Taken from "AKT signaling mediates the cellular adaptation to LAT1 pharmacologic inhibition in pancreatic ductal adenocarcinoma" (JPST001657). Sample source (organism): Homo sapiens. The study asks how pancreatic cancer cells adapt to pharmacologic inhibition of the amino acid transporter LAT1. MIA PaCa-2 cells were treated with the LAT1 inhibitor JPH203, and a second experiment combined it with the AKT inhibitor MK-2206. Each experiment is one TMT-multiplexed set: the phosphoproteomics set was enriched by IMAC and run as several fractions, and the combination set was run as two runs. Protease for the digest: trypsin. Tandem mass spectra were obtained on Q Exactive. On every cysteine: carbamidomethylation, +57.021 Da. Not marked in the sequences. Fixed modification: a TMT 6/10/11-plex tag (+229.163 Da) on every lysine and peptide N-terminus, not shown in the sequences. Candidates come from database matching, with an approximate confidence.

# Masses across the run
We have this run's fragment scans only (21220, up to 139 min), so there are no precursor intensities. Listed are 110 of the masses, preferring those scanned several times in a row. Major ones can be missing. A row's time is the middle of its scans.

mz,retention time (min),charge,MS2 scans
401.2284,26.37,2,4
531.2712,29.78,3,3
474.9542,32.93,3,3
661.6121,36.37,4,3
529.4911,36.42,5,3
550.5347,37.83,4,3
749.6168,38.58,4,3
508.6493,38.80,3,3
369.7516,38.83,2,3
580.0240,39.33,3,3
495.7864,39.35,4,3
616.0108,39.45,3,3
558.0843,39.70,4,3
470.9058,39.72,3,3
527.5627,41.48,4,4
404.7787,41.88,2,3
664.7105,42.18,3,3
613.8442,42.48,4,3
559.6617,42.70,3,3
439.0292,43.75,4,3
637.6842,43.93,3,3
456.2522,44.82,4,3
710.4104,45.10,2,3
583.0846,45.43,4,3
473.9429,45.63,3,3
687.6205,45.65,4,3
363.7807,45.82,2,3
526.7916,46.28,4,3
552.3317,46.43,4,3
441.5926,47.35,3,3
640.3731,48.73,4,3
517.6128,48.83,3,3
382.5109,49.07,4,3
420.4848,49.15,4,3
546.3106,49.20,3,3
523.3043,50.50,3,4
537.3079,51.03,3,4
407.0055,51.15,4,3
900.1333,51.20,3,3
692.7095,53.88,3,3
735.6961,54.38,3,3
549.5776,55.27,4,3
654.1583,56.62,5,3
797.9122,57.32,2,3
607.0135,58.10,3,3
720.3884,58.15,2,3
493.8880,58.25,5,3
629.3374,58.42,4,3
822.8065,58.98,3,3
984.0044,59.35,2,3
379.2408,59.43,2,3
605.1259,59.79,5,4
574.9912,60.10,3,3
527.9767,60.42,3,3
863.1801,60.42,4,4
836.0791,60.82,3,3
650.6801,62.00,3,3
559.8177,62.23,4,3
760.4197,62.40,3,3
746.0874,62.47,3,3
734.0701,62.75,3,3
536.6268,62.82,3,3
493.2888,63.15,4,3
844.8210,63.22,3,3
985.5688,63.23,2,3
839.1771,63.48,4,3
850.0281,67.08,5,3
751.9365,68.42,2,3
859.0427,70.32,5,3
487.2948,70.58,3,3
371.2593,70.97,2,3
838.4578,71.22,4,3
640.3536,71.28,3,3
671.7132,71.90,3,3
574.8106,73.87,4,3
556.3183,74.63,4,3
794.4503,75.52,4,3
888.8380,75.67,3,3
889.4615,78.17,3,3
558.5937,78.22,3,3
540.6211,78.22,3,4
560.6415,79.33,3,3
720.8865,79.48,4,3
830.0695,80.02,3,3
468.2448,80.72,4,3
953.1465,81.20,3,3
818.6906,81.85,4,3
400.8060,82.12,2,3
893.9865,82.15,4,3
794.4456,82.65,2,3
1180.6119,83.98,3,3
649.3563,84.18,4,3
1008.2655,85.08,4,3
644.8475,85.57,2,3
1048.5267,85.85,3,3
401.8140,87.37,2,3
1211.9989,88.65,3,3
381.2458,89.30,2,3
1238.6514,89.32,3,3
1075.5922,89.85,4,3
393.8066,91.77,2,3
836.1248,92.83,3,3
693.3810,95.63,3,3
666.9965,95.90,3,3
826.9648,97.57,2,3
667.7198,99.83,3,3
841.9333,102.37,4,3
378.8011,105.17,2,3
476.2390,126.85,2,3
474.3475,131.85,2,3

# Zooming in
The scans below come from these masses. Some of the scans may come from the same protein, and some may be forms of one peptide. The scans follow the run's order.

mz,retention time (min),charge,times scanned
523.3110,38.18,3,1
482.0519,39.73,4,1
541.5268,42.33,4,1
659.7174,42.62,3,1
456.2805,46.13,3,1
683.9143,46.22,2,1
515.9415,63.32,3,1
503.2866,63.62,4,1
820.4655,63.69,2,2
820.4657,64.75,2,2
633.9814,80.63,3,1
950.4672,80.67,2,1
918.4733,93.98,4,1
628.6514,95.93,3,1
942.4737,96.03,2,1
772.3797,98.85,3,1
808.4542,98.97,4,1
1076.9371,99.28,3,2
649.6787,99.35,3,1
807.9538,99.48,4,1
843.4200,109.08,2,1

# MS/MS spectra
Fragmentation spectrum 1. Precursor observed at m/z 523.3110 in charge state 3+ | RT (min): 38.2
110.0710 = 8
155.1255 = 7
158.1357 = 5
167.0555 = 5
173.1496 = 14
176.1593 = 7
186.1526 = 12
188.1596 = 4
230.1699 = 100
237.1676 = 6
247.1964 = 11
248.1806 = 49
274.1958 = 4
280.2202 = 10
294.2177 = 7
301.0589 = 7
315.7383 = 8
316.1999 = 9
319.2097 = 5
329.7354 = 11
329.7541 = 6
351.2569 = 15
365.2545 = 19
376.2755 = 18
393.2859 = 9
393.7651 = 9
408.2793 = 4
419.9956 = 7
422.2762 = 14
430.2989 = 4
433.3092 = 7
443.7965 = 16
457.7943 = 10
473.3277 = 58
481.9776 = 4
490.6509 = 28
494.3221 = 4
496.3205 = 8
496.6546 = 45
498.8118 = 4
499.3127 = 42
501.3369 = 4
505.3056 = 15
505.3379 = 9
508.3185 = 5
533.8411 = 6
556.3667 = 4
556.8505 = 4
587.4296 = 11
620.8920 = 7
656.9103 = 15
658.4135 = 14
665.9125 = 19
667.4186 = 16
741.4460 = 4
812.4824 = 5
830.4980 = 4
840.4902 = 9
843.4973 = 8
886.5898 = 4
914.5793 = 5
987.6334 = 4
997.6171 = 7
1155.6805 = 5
Ion assignments: 376.2755 y1 +K | 473.3277 y2 +P | 237.1676 y2++ | 587.4296 b1 +K | 294.2177 b1++ | 329.7354 b2++ +A | 365.2545 b3++ +A | 393.7651 b4++ +G | 422.2762 b5++ +G | 914.5793 b6 +A | 457.7943 b6++ | 556.3667 y3-H3PO4 | 741.4460 y6-H3PO4 | 812.4824 y7-H3PO4 | 997.6171 b7-H3PO4 | 499.3127 b7-H3PO4++ | 886.5898 a6 | 490.6509 prec-H3PO4+++ | 230.1699 whole tag
Ranking:
- KAAGGAT[Phospho]PK | 0.99

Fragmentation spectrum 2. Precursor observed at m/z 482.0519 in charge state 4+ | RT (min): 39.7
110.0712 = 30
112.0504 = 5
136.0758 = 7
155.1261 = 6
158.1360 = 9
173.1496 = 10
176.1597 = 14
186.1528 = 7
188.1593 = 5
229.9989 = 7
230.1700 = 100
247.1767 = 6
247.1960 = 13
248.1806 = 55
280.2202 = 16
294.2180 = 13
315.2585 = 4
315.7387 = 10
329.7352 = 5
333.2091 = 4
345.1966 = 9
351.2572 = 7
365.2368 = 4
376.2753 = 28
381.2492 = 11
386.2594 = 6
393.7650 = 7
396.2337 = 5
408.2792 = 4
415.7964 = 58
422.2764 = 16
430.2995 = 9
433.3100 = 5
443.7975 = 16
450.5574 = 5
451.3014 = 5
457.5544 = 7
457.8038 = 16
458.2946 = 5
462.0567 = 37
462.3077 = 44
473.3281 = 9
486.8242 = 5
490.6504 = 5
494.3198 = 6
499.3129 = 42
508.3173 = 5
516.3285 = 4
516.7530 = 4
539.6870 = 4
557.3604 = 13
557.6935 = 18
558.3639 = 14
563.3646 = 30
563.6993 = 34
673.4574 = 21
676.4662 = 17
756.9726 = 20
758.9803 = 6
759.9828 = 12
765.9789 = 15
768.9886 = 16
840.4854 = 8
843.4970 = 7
Compared with scan 1, this peptide measures about 357.27 Da heavier. The peaks in common include scan 1's b1++, b2++, b4++, b5++ and y1. Shifted by that mass, divided by the ion's charge: scan 1's y2++ to 415.7964 (y3++ here).
Ion assignments: 376.2753 y1 +K | 415.7964 y3++ +PK | 294.2180 b1++ +K | 329.7352 b2++ +A | 393.7650 b4++ +AG | 422.2764 b5++ +G | 499.3129 b7-H3PO4++ | 457.5544 prec-H3PO4++++ | 230.1700 whole tag | 457.8038 prec-H3PO4++++ isotope
Ranking:
- KAAGGAT[Phospho]PKK | 0.60
- other | 0.40

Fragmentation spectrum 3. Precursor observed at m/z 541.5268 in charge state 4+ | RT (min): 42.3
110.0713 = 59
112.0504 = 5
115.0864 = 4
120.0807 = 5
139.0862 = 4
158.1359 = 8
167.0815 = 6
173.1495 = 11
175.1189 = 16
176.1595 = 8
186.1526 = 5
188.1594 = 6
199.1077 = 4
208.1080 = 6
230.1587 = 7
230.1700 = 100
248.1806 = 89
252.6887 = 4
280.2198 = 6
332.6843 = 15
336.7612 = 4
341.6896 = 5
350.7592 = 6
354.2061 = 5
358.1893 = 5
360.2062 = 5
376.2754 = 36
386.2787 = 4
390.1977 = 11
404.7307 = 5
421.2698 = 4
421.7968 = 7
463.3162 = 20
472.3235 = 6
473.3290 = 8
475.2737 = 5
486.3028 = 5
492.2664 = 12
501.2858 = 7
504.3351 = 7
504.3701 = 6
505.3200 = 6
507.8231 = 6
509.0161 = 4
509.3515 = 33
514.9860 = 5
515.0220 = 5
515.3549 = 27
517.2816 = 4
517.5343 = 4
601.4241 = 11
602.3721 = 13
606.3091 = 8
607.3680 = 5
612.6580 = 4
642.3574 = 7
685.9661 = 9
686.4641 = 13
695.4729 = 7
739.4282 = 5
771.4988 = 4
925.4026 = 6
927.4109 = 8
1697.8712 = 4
Ion assignments: no ion series assigned
Ranking: unassigned

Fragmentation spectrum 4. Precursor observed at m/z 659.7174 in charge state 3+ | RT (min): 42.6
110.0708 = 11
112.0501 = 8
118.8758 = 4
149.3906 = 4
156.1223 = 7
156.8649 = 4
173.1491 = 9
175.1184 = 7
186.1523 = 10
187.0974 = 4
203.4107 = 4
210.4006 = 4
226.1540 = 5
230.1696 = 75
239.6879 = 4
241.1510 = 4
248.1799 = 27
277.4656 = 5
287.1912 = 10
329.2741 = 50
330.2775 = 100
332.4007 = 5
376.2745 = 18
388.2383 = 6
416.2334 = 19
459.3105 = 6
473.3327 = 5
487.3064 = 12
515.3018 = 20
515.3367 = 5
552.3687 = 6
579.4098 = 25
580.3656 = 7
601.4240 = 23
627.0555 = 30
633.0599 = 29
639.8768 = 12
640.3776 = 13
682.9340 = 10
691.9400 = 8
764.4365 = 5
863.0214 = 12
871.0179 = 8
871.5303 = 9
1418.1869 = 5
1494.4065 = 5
Ion assignments: no ion series assigned
Ranking: none found

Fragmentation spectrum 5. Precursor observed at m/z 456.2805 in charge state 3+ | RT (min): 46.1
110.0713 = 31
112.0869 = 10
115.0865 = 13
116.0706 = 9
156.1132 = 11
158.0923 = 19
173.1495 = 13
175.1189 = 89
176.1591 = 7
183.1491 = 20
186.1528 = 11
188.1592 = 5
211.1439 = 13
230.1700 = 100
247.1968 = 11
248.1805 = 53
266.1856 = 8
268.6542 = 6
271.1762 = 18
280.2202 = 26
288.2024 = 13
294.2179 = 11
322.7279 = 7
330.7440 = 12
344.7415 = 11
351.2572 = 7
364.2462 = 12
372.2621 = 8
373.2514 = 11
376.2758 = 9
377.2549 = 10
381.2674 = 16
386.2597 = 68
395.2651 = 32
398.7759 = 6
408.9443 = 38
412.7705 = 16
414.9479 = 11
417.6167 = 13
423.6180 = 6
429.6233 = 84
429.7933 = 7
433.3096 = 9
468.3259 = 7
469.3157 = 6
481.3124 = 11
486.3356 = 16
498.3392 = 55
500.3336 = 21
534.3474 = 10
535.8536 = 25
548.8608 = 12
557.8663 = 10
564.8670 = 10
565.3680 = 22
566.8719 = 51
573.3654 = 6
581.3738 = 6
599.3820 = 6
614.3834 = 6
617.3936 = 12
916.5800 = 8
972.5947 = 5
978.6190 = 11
Ion assignments: 175.1189 y1 +R | 288.2024 y2 +L | 498.3392 y4 +PI | 294.2179 b1++ +K | 344.7415 b2++ +T | 158.0923 y1-NH3 | 271.1762 y2-NH3 | 481.3124 y4-NH3 | 581.3738 y5-H3PO4 | 386.2597 b3-H3PO4++ | 423.6180 prec-H3PO4+++ | 112.0869 immonium R-NH3 | 230.1700 whole tag
Ranking:
- KTT[Phospho]PILR | 0.95

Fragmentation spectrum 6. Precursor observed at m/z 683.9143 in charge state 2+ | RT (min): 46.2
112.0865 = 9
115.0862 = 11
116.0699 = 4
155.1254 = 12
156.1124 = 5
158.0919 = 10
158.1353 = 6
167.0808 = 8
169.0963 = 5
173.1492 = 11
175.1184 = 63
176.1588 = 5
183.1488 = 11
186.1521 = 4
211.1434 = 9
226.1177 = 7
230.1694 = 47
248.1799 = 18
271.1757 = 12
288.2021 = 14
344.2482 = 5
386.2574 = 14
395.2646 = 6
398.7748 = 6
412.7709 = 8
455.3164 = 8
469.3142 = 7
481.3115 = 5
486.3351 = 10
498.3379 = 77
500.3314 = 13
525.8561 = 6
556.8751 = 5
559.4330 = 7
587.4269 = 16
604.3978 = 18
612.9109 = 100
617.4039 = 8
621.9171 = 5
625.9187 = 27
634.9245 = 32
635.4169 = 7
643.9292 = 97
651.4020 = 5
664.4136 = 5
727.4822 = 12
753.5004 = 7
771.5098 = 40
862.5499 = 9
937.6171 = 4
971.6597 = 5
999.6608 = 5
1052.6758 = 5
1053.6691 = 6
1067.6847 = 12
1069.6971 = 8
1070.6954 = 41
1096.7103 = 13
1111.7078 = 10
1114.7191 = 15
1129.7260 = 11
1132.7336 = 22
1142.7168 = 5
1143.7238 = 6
The same neutral mass as scan 5, at another charge and at about the same time. The peaks in common include that scan's y1, y2 and y4.
Ion assignments: 175.1184 y1 +R | 288.2021 y2 +L | 498.3379 y4 +PI | 587.4269 b1 +K | 158.0919 y1-NH3 | 271.1757 y2-NH3 | 481.3115 y4-NH3 | 771.5098 b3-H3PO4 | 559.4330 a1 | 634.9245 prec-H3PO4++ | 112.0865 immonium R-NH3 | 230.1694 whole tag
Ranking:
- KTT[Phospho]PILR | 0.95

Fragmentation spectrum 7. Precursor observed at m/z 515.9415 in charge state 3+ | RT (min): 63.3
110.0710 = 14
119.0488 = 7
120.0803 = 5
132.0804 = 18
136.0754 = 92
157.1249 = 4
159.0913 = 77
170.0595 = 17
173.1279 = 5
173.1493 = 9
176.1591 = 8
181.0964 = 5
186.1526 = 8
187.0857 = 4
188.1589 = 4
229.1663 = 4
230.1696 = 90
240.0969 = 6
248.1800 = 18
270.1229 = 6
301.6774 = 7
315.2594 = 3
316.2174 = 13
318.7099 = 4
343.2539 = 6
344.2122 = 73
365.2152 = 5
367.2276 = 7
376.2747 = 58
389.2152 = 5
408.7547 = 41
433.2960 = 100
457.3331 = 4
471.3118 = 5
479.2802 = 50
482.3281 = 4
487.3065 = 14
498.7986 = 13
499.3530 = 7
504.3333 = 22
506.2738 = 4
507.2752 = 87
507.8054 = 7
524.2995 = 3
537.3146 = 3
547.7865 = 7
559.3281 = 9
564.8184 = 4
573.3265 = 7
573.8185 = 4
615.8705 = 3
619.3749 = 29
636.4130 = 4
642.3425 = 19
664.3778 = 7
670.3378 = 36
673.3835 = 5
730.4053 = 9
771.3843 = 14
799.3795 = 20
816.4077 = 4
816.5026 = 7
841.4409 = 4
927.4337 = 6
Ion assignments: 376.2747 y1 +K | 433.2960 y2 +G | 619.3749 y3 +W | 344.2122 b1 +N | 507.2752 b2 +Y | 670.3378 b3 +Y | 799.3795 b4 +E | 927.4337 b5 +Q | 301.6774 y3-NH3++ | 730.4053 y4-NH3 | 316.2174 a1 | 479.2802 a2 | 642.3425 a3 | 771.3843 a4 | 136.0754 immonium Y | 159.0913 immonium W | 230.1696 whole tag
Ranking:
- NYYEQWGK | 0.99

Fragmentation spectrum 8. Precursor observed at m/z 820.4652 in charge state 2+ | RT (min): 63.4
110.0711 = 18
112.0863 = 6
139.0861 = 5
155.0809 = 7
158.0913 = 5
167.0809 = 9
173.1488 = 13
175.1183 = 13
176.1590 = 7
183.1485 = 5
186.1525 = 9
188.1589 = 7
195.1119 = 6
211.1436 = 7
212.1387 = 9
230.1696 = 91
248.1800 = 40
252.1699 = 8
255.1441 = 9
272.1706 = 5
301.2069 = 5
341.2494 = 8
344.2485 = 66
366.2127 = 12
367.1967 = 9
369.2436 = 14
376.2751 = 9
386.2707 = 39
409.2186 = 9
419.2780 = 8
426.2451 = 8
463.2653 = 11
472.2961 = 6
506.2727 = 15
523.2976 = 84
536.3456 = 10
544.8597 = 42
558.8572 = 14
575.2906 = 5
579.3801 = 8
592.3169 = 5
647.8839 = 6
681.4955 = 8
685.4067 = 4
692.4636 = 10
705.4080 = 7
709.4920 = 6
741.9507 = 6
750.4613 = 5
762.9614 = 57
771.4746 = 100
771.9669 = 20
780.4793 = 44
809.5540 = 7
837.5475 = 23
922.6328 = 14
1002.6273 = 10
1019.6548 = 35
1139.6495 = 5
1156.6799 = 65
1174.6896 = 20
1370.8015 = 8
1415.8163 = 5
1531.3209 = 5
Ion assignments: 175.1183 y1 +R | 272.1706 y2 +P | 426.2451 y4 +PG | 523.2976 y5 +P | 386.2707 b1 +R | 709.4920 b4 +PIL | 837.5475 b5 +Q | 158.0913 y1-NH3 | 255.1441 y2-NH3 | 409.2186 y4-NH3 | 506.2727 y5-NH3 | 592.3169 y6-H3PO4 | 705.4080 y7-H3PO4 | 1156.6799 y11-H3PO4 | 579.3801 b3-NH3 | 692.4636 b4-NH3 | 1019.6548 b7-H3PO4 | 558.8572 b8-H3PO4++ | 681.4955 a4 | 809.5540 a5 | 771.4746 prec-H3PO4++ | 155.0809 internal-PG | 183.1485 internal-PI-CO | 195.1119 internal-PP | 211.1436 internal-PI | 112.0863 immonium R-NH3 | 230.1696 whole tag
Ranking:
- RPILQLS[Phospho]PPGPR | 0.99

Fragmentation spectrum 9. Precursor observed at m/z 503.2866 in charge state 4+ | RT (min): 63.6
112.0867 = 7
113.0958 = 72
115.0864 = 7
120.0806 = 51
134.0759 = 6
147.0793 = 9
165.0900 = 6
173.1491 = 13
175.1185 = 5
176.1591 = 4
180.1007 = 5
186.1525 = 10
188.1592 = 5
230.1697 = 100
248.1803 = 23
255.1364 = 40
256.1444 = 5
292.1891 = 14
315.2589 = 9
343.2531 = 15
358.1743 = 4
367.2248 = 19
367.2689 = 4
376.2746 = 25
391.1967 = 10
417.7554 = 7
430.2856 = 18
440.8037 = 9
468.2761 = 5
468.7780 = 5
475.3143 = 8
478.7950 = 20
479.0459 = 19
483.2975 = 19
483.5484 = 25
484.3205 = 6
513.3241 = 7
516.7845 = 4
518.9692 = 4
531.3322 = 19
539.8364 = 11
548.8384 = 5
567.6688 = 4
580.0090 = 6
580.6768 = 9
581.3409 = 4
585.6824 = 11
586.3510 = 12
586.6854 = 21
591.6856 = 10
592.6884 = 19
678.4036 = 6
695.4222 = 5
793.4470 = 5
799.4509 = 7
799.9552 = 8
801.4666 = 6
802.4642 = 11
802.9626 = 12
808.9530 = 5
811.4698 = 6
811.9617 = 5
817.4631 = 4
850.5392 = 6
Ion assignments: 376.2746 y1 +K | 367.2689 y2++ +K | 440.8037 y3++ +F | 343.2531 b1 +L | 430.2856 b2 +S | 531.3322 b3 +T | 678.4036 b4 +F | 417.7554 b5++ +R | 475.3143 y4-H3PO4++ | 539.8364 y5-H3PO4++ | 513.3241 b3-H2O | 516.7845 b7-H3PO4++ | 315.2589 a1 | 478.7950 prec-H3PO4++++ | 112.0867 immonium R-NH3 | 120.0806 immonium F | 230.1697 whole tag | 479.0459 prec-H3PO4++++ isotope
Ranking:
- LSTFRES[Phospho]FKK | 0.90

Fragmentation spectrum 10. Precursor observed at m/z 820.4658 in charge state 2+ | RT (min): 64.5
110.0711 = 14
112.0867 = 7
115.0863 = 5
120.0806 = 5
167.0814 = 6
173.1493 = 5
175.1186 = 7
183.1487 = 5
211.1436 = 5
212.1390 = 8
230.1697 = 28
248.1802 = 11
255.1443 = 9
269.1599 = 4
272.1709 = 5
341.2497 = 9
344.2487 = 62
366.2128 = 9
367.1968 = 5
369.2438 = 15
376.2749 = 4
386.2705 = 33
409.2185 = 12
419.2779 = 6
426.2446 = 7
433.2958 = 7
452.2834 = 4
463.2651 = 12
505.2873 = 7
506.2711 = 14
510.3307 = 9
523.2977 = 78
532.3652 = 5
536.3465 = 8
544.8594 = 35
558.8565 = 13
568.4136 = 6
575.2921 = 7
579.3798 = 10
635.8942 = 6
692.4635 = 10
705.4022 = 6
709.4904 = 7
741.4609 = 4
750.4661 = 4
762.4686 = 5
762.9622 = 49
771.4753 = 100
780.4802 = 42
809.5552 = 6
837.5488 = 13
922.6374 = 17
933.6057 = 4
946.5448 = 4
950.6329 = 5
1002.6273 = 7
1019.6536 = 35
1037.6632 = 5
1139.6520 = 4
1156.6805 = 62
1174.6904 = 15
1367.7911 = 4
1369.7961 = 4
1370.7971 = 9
Same precursor as scan 8. The peaks in common include that scan's b1, b4, b5, y1, y2, y4 and y5.
Ion assignments: 175.1186 y1 +R | 272.1709 y2 +P | 426.2446 y4 +PG | 523.2977 y5 +P | 386.2705 b1 +R | 709.4904 b4 +PIL | 837.5488 b5 +Q | 950.6329 b6 +L | 255.1443 y2-NH3 | 409.2185 y4-NH3 | 506.2711 y5-NH3 | 705.4022 y7-H3PO4 | 946.5448 y9-H3PO4 | 1156.6805 y11-H3PO4 | 579.3798 b3-NH3 | 692.4635 b4-NH3 | 933.6057 b6-NH3 | 1019.6536 b7-H3PO4 | 510.3307 b7-H3PO4++ | 558.8565 b8-H3PO4++ | 635.8942 b10-H3PO4++ | 568.4136 a3 | 809.5552 a5 | 922.6374 a6 | 771.4753 prec-H3PO4++ | 183.1487 internal-PI-CO | 211.1436 internal-PI | 452.2834 internal-PILQ | 112.0867 immonium R-NH3 | 230.1697 whole tag
Ranking:
- RPILQLS[Phospho]PPGPR | 0.99

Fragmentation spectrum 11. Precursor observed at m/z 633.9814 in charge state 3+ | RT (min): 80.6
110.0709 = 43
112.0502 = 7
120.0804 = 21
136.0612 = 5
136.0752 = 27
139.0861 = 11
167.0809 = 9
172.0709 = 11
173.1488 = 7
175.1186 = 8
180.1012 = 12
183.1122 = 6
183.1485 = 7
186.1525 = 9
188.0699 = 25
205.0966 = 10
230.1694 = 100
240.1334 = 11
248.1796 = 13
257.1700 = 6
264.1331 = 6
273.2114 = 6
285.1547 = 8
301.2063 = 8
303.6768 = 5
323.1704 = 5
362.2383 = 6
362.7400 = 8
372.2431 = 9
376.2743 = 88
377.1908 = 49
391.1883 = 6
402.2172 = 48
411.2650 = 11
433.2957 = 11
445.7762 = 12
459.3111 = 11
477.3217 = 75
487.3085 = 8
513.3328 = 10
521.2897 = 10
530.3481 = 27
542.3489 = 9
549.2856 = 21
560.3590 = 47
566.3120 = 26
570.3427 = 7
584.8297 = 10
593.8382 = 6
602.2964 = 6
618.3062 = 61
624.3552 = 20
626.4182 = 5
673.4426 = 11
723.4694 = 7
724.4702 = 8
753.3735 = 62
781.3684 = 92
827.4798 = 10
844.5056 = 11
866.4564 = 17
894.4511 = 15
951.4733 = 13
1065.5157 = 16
Ion assignments: 376.2743 y1 +K | 477.3217 y2 +T | 624.3552 y3 +M[Oxidation] | 402.2172 b2 +GD | 549.2856 b3 +F | 459.3111 y2-H2O | 560.3590 y3-CH4SO | 303.6768 y3-H2O++ | 673.4426 y4-CH4SO | 844.5056 y6-CH4SO | 618.3062 b4-H3PO4 | 781.3684 b5-H3PO4 | 894.4511 b6-H3PO4 | 951.4733 b7-H3PO4 | 1065.5157 b8-H3PO4 | 521.2897 a3 | 172.0709 internal-GN | 285.1547 internal-IGN | 120.0804 immonium F | 136.0752 immonium Y | 230.1694 whole tag
Ranking:
- GDFS[Phospho]YIGNLM[Oxidation]TK | 0.99

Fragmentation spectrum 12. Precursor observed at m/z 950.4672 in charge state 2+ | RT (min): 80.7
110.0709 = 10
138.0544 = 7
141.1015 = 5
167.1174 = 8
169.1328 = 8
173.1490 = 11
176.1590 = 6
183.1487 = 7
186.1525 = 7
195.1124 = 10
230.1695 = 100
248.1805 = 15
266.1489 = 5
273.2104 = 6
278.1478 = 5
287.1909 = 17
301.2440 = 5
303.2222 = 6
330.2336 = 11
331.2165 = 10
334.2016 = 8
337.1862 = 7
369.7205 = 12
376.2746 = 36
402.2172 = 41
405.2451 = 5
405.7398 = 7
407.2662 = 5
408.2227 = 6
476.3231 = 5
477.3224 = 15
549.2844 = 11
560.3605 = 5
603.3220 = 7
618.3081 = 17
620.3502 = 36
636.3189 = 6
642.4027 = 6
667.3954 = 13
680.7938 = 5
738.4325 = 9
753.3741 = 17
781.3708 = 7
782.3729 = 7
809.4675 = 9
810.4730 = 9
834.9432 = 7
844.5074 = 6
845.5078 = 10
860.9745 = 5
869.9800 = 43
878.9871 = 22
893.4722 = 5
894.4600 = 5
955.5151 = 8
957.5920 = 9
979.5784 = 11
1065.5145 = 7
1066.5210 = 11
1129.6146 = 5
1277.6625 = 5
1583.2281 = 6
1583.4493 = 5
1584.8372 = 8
The same neutral mass as scan 11, in a different charge state and at about the same time. Recurring here: that scan's b2, b3, y1 and y2.
Ion assignments: 376.2746 y1 +K | 477.3224 y2 +T | 287.1909 b1 +G | 402.2172 b2 +D | 549.2844 b3 +F | 560.3605 y3-CH4SO | 844.5074 y6-CH4SO | 957.5920 y7-CH4SO | 618.3081 b4-H3PO4 | 781.3708 b5-H3PO4 | 894.4600 b6-H3PO4 | 1065.5145 b8-H3PO4 | 230.1695 whole tag
Ranking:
- GDFS[Phospho]YIGNLM[Oxidation]TK | 0.99

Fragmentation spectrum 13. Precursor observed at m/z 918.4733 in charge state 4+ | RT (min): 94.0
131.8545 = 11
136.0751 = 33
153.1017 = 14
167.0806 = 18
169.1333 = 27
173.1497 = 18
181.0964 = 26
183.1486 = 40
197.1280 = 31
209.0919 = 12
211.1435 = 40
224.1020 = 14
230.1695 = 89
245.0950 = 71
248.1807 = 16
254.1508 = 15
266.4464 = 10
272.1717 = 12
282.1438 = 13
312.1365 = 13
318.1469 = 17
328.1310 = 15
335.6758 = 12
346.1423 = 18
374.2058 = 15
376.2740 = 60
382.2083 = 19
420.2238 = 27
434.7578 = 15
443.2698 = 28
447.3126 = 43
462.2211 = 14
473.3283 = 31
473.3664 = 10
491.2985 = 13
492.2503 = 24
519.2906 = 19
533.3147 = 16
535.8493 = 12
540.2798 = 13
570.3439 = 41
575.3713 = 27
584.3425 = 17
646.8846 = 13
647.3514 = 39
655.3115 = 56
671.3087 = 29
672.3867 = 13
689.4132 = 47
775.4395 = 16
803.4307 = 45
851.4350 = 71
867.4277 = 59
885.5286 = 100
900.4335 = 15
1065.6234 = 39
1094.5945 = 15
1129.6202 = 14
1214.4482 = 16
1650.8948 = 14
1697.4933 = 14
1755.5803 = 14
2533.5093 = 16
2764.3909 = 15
Ion assignments: no ion series assigned
Ranking: unknown

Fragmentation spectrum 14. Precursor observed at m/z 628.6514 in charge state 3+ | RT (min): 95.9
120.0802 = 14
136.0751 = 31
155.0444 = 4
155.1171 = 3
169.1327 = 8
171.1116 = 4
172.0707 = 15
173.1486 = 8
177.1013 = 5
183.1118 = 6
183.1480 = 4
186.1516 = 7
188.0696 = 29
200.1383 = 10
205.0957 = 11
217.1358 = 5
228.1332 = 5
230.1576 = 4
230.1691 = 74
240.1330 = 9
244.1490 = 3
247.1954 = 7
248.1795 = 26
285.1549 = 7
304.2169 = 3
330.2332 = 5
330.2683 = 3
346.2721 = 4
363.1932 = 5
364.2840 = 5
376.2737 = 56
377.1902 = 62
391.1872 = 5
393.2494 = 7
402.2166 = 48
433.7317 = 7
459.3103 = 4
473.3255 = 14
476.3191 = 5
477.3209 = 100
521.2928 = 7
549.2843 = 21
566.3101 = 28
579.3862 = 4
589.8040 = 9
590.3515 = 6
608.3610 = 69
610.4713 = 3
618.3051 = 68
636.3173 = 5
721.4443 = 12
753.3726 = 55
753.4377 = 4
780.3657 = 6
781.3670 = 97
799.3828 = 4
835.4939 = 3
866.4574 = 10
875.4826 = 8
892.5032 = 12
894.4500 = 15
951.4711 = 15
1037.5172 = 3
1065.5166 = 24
Against scan 12, this peptide measures about 15.99 Da lighter. Shared peaks include that scan's b2, b3, y1 and y2.
Ion assignments: 376.2737 y1 +K | 477.3209 y2 +T | 608.3610 y3 +M | 721.4443 y4 +L | 835.4939 y5 +N | 892.5032 y6 +G | 799.3828 y11++ | 402.2166 b2 +GD | 549.2843 b3 +F | 459.3103 y2-H2O | 230.1576 y2-H2O++ | 590.3515 y3-H2O | 875.4826 y6-NH3 | 618.3051 b4-H3PO4 | 781.3670 b5-H3PO4 | 894.4500 b6-H3PO4 | 951.4711 b7-H3PO4 | 1065.5166 b8-H3PO4 | 521.2928 a3 | 171.1116 internal-IG | 172.0707 internal-GN | 200.1383 internal-NL-CO | 228.1332 internal-NL | 285.1549 internal-IGN | 120.0802 immonium F | 136.0751 immonium Y | 230.1691 whole tag
Ranking:
- GDFS[Phospho]YIGNLMTK | 0.99

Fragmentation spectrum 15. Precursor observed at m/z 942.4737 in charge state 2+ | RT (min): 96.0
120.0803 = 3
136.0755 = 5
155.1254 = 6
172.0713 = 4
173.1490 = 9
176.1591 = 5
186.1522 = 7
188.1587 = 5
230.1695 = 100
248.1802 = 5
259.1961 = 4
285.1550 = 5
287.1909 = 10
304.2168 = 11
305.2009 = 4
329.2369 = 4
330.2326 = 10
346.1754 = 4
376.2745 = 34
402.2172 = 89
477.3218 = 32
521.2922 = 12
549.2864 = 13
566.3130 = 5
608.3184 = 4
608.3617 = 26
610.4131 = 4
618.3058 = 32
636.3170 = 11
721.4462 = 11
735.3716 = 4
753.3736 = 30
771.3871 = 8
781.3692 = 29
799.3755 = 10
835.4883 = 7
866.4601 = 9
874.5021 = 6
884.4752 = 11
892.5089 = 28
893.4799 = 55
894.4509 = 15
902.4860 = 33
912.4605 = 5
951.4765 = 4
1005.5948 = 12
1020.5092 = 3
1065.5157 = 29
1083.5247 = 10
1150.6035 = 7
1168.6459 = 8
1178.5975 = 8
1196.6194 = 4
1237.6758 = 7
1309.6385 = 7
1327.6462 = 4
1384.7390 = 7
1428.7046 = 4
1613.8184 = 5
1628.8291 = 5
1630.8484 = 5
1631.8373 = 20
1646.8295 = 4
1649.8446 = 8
Same neutral mass as scan 14, at another charge and at about the same time. Recurring here: that scan's b3, y1, y2, y3, y4, y5, y6 and y11++.
Ion assignments: 376.2745 y1 +K | 477.3218 y2 +T | 608.3617 y3 +M | 721.4462 y4 +L | 835.4883 y5 +N | 892.5089 y6 +G | 1005.5948 y7 +I | 1168.6459 y8 +Y | 799.3755 y11++ +DFS[Phospho] | 287.1909 b1 +G | 402.2172 b2 +D | 549.2864 b3 +F | 874.5021 y6-H2O | 1237.6758 y9-H3PO4 | 1384.7390 y10-H3PO4 | 618.3058 b4-H3PO4 | 781.3692 b5-H3PO4 | 894.4509 b6-H3PO4 | 951.4765 b7-H3PO4 | 1065.5157 b8-H3PO4 | 1178.5975 b9-H3PO4 | 1309.6385 b10-H3PO4 | 259.1961 a1 | 521.2922 a3 | 893.4799 prec-H3PO4++ | 172.0713 internal-GN | 285.1550 internal-IGN | 346.1754 internal-LMT | 120.0803 immonium F | 136.0755 immonium Y | 230.1695 whole tag
Ranking:
- GDFS[Phospho]YIGNLMTK | 0.99

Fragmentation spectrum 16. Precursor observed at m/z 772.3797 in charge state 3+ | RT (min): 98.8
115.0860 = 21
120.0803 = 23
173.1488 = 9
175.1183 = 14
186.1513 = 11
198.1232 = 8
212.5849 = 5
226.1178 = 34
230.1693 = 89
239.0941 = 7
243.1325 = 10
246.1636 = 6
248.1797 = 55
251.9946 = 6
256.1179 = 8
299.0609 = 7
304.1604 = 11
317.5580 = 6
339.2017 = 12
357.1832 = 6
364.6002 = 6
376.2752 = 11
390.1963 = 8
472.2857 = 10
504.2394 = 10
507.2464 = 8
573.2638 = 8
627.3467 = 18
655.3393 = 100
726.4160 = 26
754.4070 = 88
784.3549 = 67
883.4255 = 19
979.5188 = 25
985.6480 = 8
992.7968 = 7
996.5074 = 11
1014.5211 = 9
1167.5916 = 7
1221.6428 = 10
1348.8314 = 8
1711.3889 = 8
Ion assignments: no ion series assigned
Ranking: no confident match

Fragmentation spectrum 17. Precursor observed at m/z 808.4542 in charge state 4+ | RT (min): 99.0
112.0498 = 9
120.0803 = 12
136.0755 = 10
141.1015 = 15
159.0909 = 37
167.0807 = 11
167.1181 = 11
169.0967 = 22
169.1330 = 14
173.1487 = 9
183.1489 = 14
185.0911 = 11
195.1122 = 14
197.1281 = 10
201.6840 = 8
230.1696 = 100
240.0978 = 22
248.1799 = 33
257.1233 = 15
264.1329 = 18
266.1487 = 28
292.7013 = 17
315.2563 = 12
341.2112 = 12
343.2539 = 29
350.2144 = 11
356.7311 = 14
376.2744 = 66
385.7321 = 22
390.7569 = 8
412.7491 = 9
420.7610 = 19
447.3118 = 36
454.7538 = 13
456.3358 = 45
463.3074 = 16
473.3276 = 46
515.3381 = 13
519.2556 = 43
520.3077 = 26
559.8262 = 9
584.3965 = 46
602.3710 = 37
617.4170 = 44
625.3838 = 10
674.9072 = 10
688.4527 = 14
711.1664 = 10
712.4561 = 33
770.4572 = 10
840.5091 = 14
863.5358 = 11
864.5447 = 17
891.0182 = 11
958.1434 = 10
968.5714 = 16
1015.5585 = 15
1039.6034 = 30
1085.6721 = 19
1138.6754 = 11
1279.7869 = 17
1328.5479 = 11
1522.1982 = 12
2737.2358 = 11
Ion assignments: 376.2744 y1 +K | 447.3118 y2 +A | 617.4170 y4 +GL | 688.4527 y5 +A | 343.2539 b1 +L | 456.3358 b2 +L | 584.3965 b3 +Q | 712.4561 b4 +Q | 840.5091 b5 +Q | 968.5714 b6 +Q | 1039.6034 b7 +A | 1138.6754 b8 +V | 315.2563 a1 | 266.1487 internal-PPA | 159.0909 immonium W | 230.1696 whole tag
Ranking:
- LLQQQQAVPVPPAPSS[Phospho]PPPLWAGLAK via the M+2 peak | 0.70
- LLQQQQAVPVPPAPS[Phospho]SPPPLWAGLAK via the M+2 peak | 0.20

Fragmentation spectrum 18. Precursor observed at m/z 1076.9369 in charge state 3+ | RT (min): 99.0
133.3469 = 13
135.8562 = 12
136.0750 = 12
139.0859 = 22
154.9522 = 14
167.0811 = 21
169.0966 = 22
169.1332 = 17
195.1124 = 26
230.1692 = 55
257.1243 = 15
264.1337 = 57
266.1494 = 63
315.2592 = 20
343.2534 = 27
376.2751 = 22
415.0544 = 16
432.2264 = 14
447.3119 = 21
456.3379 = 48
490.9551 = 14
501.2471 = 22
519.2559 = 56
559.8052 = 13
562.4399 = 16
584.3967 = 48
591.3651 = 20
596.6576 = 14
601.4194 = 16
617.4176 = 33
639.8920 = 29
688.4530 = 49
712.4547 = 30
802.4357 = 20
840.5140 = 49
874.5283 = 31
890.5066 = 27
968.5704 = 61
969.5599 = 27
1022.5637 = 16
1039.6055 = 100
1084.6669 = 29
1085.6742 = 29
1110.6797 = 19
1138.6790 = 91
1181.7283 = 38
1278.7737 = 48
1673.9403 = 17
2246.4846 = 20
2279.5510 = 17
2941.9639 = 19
Ion assignments: 376.2751 y1 +K | 447.3119 y2 +A | 617.4176 y4 +GL | 688.4530 y5 +A | 874.5283 y6 +W | 1084.6669 y8 +PL | 1181.7283 y9 +P | 591.3651 y9++ | 1278.7737 y10 +P | 639.8920 y10++ | 343.2534 b1 +L | 456.3379 b2 +L | 584.3967 b3 +Q | 712.4547 b4 +Q | 840.5140 b5 +Q | 968.5704 b6 +Q | 1039.6055 b7 +A | 1138.6790 b8 +V | 315.2592 a1 | 1110.6797 a8 | 169.0966 internal-PA | 195.1124 internal-PP | 257.1243 internal-QQ | 266.1494 internal-PPA | 230.1692 whole tag | 1085.6742 y8 isotope
Ranking:
- LLQQQQAVPVPPAPSS[Phospho]PPPLWAGLAK | 0.75
- LLQQQQAVPVPPAPS[Phospho]SPPPLWAGLAK | 0.20

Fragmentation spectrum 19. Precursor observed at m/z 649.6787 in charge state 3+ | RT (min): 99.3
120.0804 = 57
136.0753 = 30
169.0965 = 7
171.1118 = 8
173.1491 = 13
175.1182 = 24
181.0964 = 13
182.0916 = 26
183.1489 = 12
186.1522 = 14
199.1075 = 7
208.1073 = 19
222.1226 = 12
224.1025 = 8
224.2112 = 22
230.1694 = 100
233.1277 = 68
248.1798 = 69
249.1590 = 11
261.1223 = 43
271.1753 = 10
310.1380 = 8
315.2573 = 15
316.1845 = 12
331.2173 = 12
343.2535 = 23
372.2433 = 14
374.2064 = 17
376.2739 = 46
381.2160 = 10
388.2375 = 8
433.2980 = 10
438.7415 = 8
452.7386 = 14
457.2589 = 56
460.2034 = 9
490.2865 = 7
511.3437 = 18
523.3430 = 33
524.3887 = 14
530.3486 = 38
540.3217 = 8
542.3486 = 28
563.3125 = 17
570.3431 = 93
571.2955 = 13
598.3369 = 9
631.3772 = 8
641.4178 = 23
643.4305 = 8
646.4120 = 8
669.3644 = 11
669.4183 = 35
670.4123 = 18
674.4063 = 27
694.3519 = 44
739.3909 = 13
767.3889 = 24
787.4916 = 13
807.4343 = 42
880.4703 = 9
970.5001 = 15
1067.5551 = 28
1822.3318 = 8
Ion assignments: 175.1182 y1 +R | 563.3125 y5 | 694.3519 y6 +M | 807.4343 y7 +I | 970.5001 y8 +Y | 1067.5551 y9 +P | 331.2173 b1 +T | 388.2375 b2 +G | 767.3889 b5 +S[Phospho]IV | 880.4703 b6 +L | 271.1753 y2-NH3 | 457.2589 b3-H3PO4 | 570.3431 b4-H3PO4 | 739.3909 a5 | 374.2064 internal-LPY | 136.0753 immonium Y | 230.1694 whole tag
Ranking:
- TGS[Phospho]IVLPYIMSSTLR | 0.99

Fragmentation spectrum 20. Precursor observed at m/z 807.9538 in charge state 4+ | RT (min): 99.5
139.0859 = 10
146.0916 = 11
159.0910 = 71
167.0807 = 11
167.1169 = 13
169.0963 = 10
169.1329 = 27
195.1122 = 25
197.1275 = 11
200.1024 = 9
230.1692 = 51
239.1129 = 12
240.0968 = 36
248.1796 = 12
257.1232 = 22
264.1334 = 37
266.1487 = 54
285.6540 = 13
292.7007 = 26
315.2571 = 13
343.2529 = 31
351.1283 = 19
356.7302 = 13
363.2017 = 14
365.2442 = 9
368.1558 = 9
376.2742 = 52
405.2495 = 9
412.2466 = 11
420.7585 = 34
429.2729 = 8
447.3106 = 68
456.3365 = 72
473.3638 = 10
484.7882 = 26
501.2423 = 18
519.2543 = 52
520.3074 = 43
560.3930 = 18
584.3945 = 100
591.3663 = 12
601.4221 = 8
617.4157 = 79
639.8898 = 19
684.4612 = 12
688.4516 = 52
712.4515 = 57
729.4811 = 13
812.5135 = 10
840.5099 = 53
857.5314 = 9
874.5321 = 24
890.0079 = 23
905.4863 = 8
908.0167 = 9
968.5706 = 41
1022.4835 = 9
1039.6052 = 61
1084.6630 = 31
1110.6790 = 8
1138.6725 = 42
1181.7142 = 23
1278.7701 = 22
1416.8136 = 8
Ion assignments: 376.2742 y1 +K | 447.3106 y2 +A | 560.3930 y3 +L | 617.4157 y4 +G | 688.4516 y5 +A | 874.5321 y6 +W | 1084.6630 y8 +PL | 1181.7142 y9 +P | 591.3663 y9++ | 1278.7701 y10 +P | 639.8898 y10++ | 343.2529 b1 +L | 456.3365 b2 +L | 584.3945 b3 +Q | 712.4515 b4 +Q | 840.5099 b5 +Q | 968.5706 b6 +Q | 1039.6052 b7 +A | 1138.6725 b8 +V | 315.2571 a1 | 684.4612 a4 | 812.5135 a5 | 1110.6790 a8 | 167.1169 internal-PP-CO | 169.0963 internal-PA | 169.1329 internal-VP-CO | 195.1122 internal-PP | 197.1275 internal-VP | 200.1024 internal-QA | 257.1232 internal-QQ | 266.1487 internal-PPA | 363.2017 internal-PPAP | 405.2495 internal-PPPL | 159.0910 immonium W | 230.1692 whole tag
Ranking:
- LLQQQQAVPVPPAPSS[Phospho]PPPLWAGLAK | 0.75
- LLQQQQAVPVPPAPS[Phospho]SPPPLWAGLAK | 0.25

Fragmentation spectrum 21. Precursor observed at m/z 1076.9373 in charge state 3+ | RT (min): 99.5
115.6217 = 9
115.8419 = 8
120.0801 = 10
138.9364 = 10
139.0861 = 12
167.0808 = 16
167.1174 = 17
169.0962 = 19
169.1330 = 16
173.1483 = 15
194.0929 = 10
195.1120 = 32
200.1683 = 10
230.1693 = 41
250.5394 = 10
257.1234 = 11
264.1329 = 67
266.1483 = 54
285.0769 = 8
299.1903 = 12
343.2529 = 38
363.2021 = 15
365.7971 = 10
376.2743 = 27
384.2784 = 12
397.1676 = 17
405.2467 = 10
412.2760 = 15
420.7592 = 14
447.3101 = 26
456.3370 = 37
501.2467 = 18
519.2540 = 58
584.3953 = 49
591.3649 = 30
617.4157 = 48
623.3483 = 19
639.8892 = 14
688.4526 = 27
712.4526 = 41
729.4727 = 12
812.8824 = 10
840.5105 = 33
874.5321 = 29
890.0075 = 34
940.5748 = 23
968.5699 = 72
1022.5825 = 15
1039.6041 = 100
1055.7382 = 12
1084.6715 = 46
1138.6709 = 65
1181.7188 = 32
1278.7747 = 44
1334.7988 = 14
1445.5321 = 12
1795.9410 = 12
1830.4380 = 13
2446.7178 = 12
Ion assignments: 376.2743 y1 +K | 447.3101 y2 +A | 617.4157 y4 +GL | 688.4526 y5 +A | 874.5321 y6 +W | 1084.6715 y8 +PL | 1181.7188 y9 +P | 591.3649 y9++ | 1278.7747 y10 +P | 639.8892 y10++ | 343.2529 b1 +L | 456.3370 b2 +L | 584.3953 b3 +Q | 712.4526 b4 +Q | 840.5105 b5 +Q | 968.5699 b6 +Q | 1039.6041 b7 +A | 1138.6709 b8 +V | 1334.7988 b10 +PV | 1022.5825 b7-NH3 | 940.5748 a6 | 167.1174 internal-PP-CO | 169.0962 internal-PA | 195.1120 internal-PP | 257.1234 internal-QQ | 266.1483 internal-PPA | 363.2021 internal-PPAP | 405.2467 internal-PPPL | 230.1693 whole tag
Ranking:
- LLQQQQAVPVPPAPSS[Phospho]PPPLWAGLAK | 0.75
- LLQQQQAVPVPPAPS[Phospho]SPPPLWAGLAK | 0.25

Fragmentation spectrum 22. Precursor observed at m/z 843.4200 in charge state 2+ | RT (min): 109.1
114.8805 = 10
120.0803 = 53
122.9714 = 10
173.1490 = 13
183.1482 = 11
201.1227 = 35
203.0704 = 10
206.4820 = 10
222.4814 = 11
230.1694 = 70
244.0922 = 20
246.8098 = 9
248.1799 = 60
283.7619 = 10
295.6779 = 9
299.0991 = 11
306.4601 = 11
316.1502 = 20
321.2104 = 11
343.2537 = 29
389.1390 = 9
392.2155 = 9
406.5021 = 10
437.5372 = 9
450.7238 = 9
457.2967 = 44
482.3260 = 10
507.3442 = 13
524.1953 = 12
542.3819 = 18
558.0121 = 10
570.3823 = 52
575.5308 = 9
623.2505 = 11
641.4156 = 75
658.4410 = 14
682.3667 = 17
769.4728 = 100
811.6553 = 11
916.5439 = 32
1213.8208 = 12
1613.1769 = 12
Ion assignments: 299.0991 y2 +LS[Phospho] | 343.2537 b1 +L | 457.2967 b2 +N | 570.3823 b3 +L | 641.4156 b4 +A | 769.4728 b5 +Q | 916.5439 b6 +F | 201.1227 y2-H3PO4 | 316.1502 y3-H3PO4 | 542.3819 a3 | 244.0922 internal-NE | 120.0803 immonium F | 230.1694 whole tag
Ranking:
- LNLAQFLNEDLS[Phospho] | 0.99

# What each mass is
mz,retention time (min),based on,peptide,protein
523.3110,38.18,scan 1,KAAGGAT[Phospho]PK,H1-2
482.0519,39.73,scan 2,KAAGGAT[Phospho]PKK (uncertain),"H1-2, if the peptide is right"
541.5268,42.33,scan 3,unknown,-
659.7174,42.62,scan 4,unknown,-
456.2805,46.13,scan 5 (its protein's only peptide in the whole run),KTT[Phospho]PILR,NCAPD2 (rests on one peptide)
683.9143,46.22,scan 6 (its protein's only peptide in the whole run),KTT[Phospho]PILR,NCAPD2 (rests on one peptide)
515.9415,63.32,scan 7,NYYEQWGK,HNRNPA2B1
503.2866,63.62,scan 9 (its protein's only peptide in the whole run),LSTFRES[Phospho]FKK,SP100 (rests on one peptide)
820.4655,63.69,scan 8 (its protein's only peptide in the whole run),RPILQLS[Phospho]PPGPR,FNBP4 (rests on one peptide)
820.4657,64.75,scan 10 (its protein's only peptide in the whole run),RPILQLS[Phospho]PPGPR,FNBP4 (rests on one peptide)
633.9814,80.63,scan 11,GDFS[Phospho]YIGNLM[Oxidation]TK,NCAPG
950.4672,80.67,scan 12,GDFS[Phospho]YIGNLM[Oxidation]TK,NCAPG
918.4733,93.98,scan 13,unknown,-
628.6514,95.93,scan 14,GDFS[Phospho]YIGNLMTK,NCAPG
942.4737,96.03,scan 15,GDFS[Phospho]YIGNLMTK,NCAPG
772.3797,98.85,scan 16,unknown,-
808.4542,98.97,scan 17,LLQQQQAVPVPPAPSS[Phospho]PPPLWAGLAK via the M+2 peak (site uncertain),GIGYF1
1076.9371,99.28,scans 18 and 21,LLQQQQAVPVPPAPSS[Phospho]PPPLWAGLAK (site uncertain),GIGYF1
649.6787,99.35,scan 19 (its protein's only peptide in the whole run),TGS[Phospho]IVLPYIMSSTLR,DOCK5 (rests on one peptide)
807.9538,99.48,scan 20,LLQQQQAVPVPPAPSS[Phospho]PPPLWAGLAK (site uncertain),GIGYF1
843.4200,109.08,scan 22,LNLAQFLNEDLS[Phospho],NCAPG

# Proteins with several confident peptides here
- Scans 11, 12, 14, 15 and 22: 2 peptides of Condensin complex subunit 3 (NCAPG, Q9BPX3). These scans cover residues 387-398 and 1004-1015 of its 1015 residues.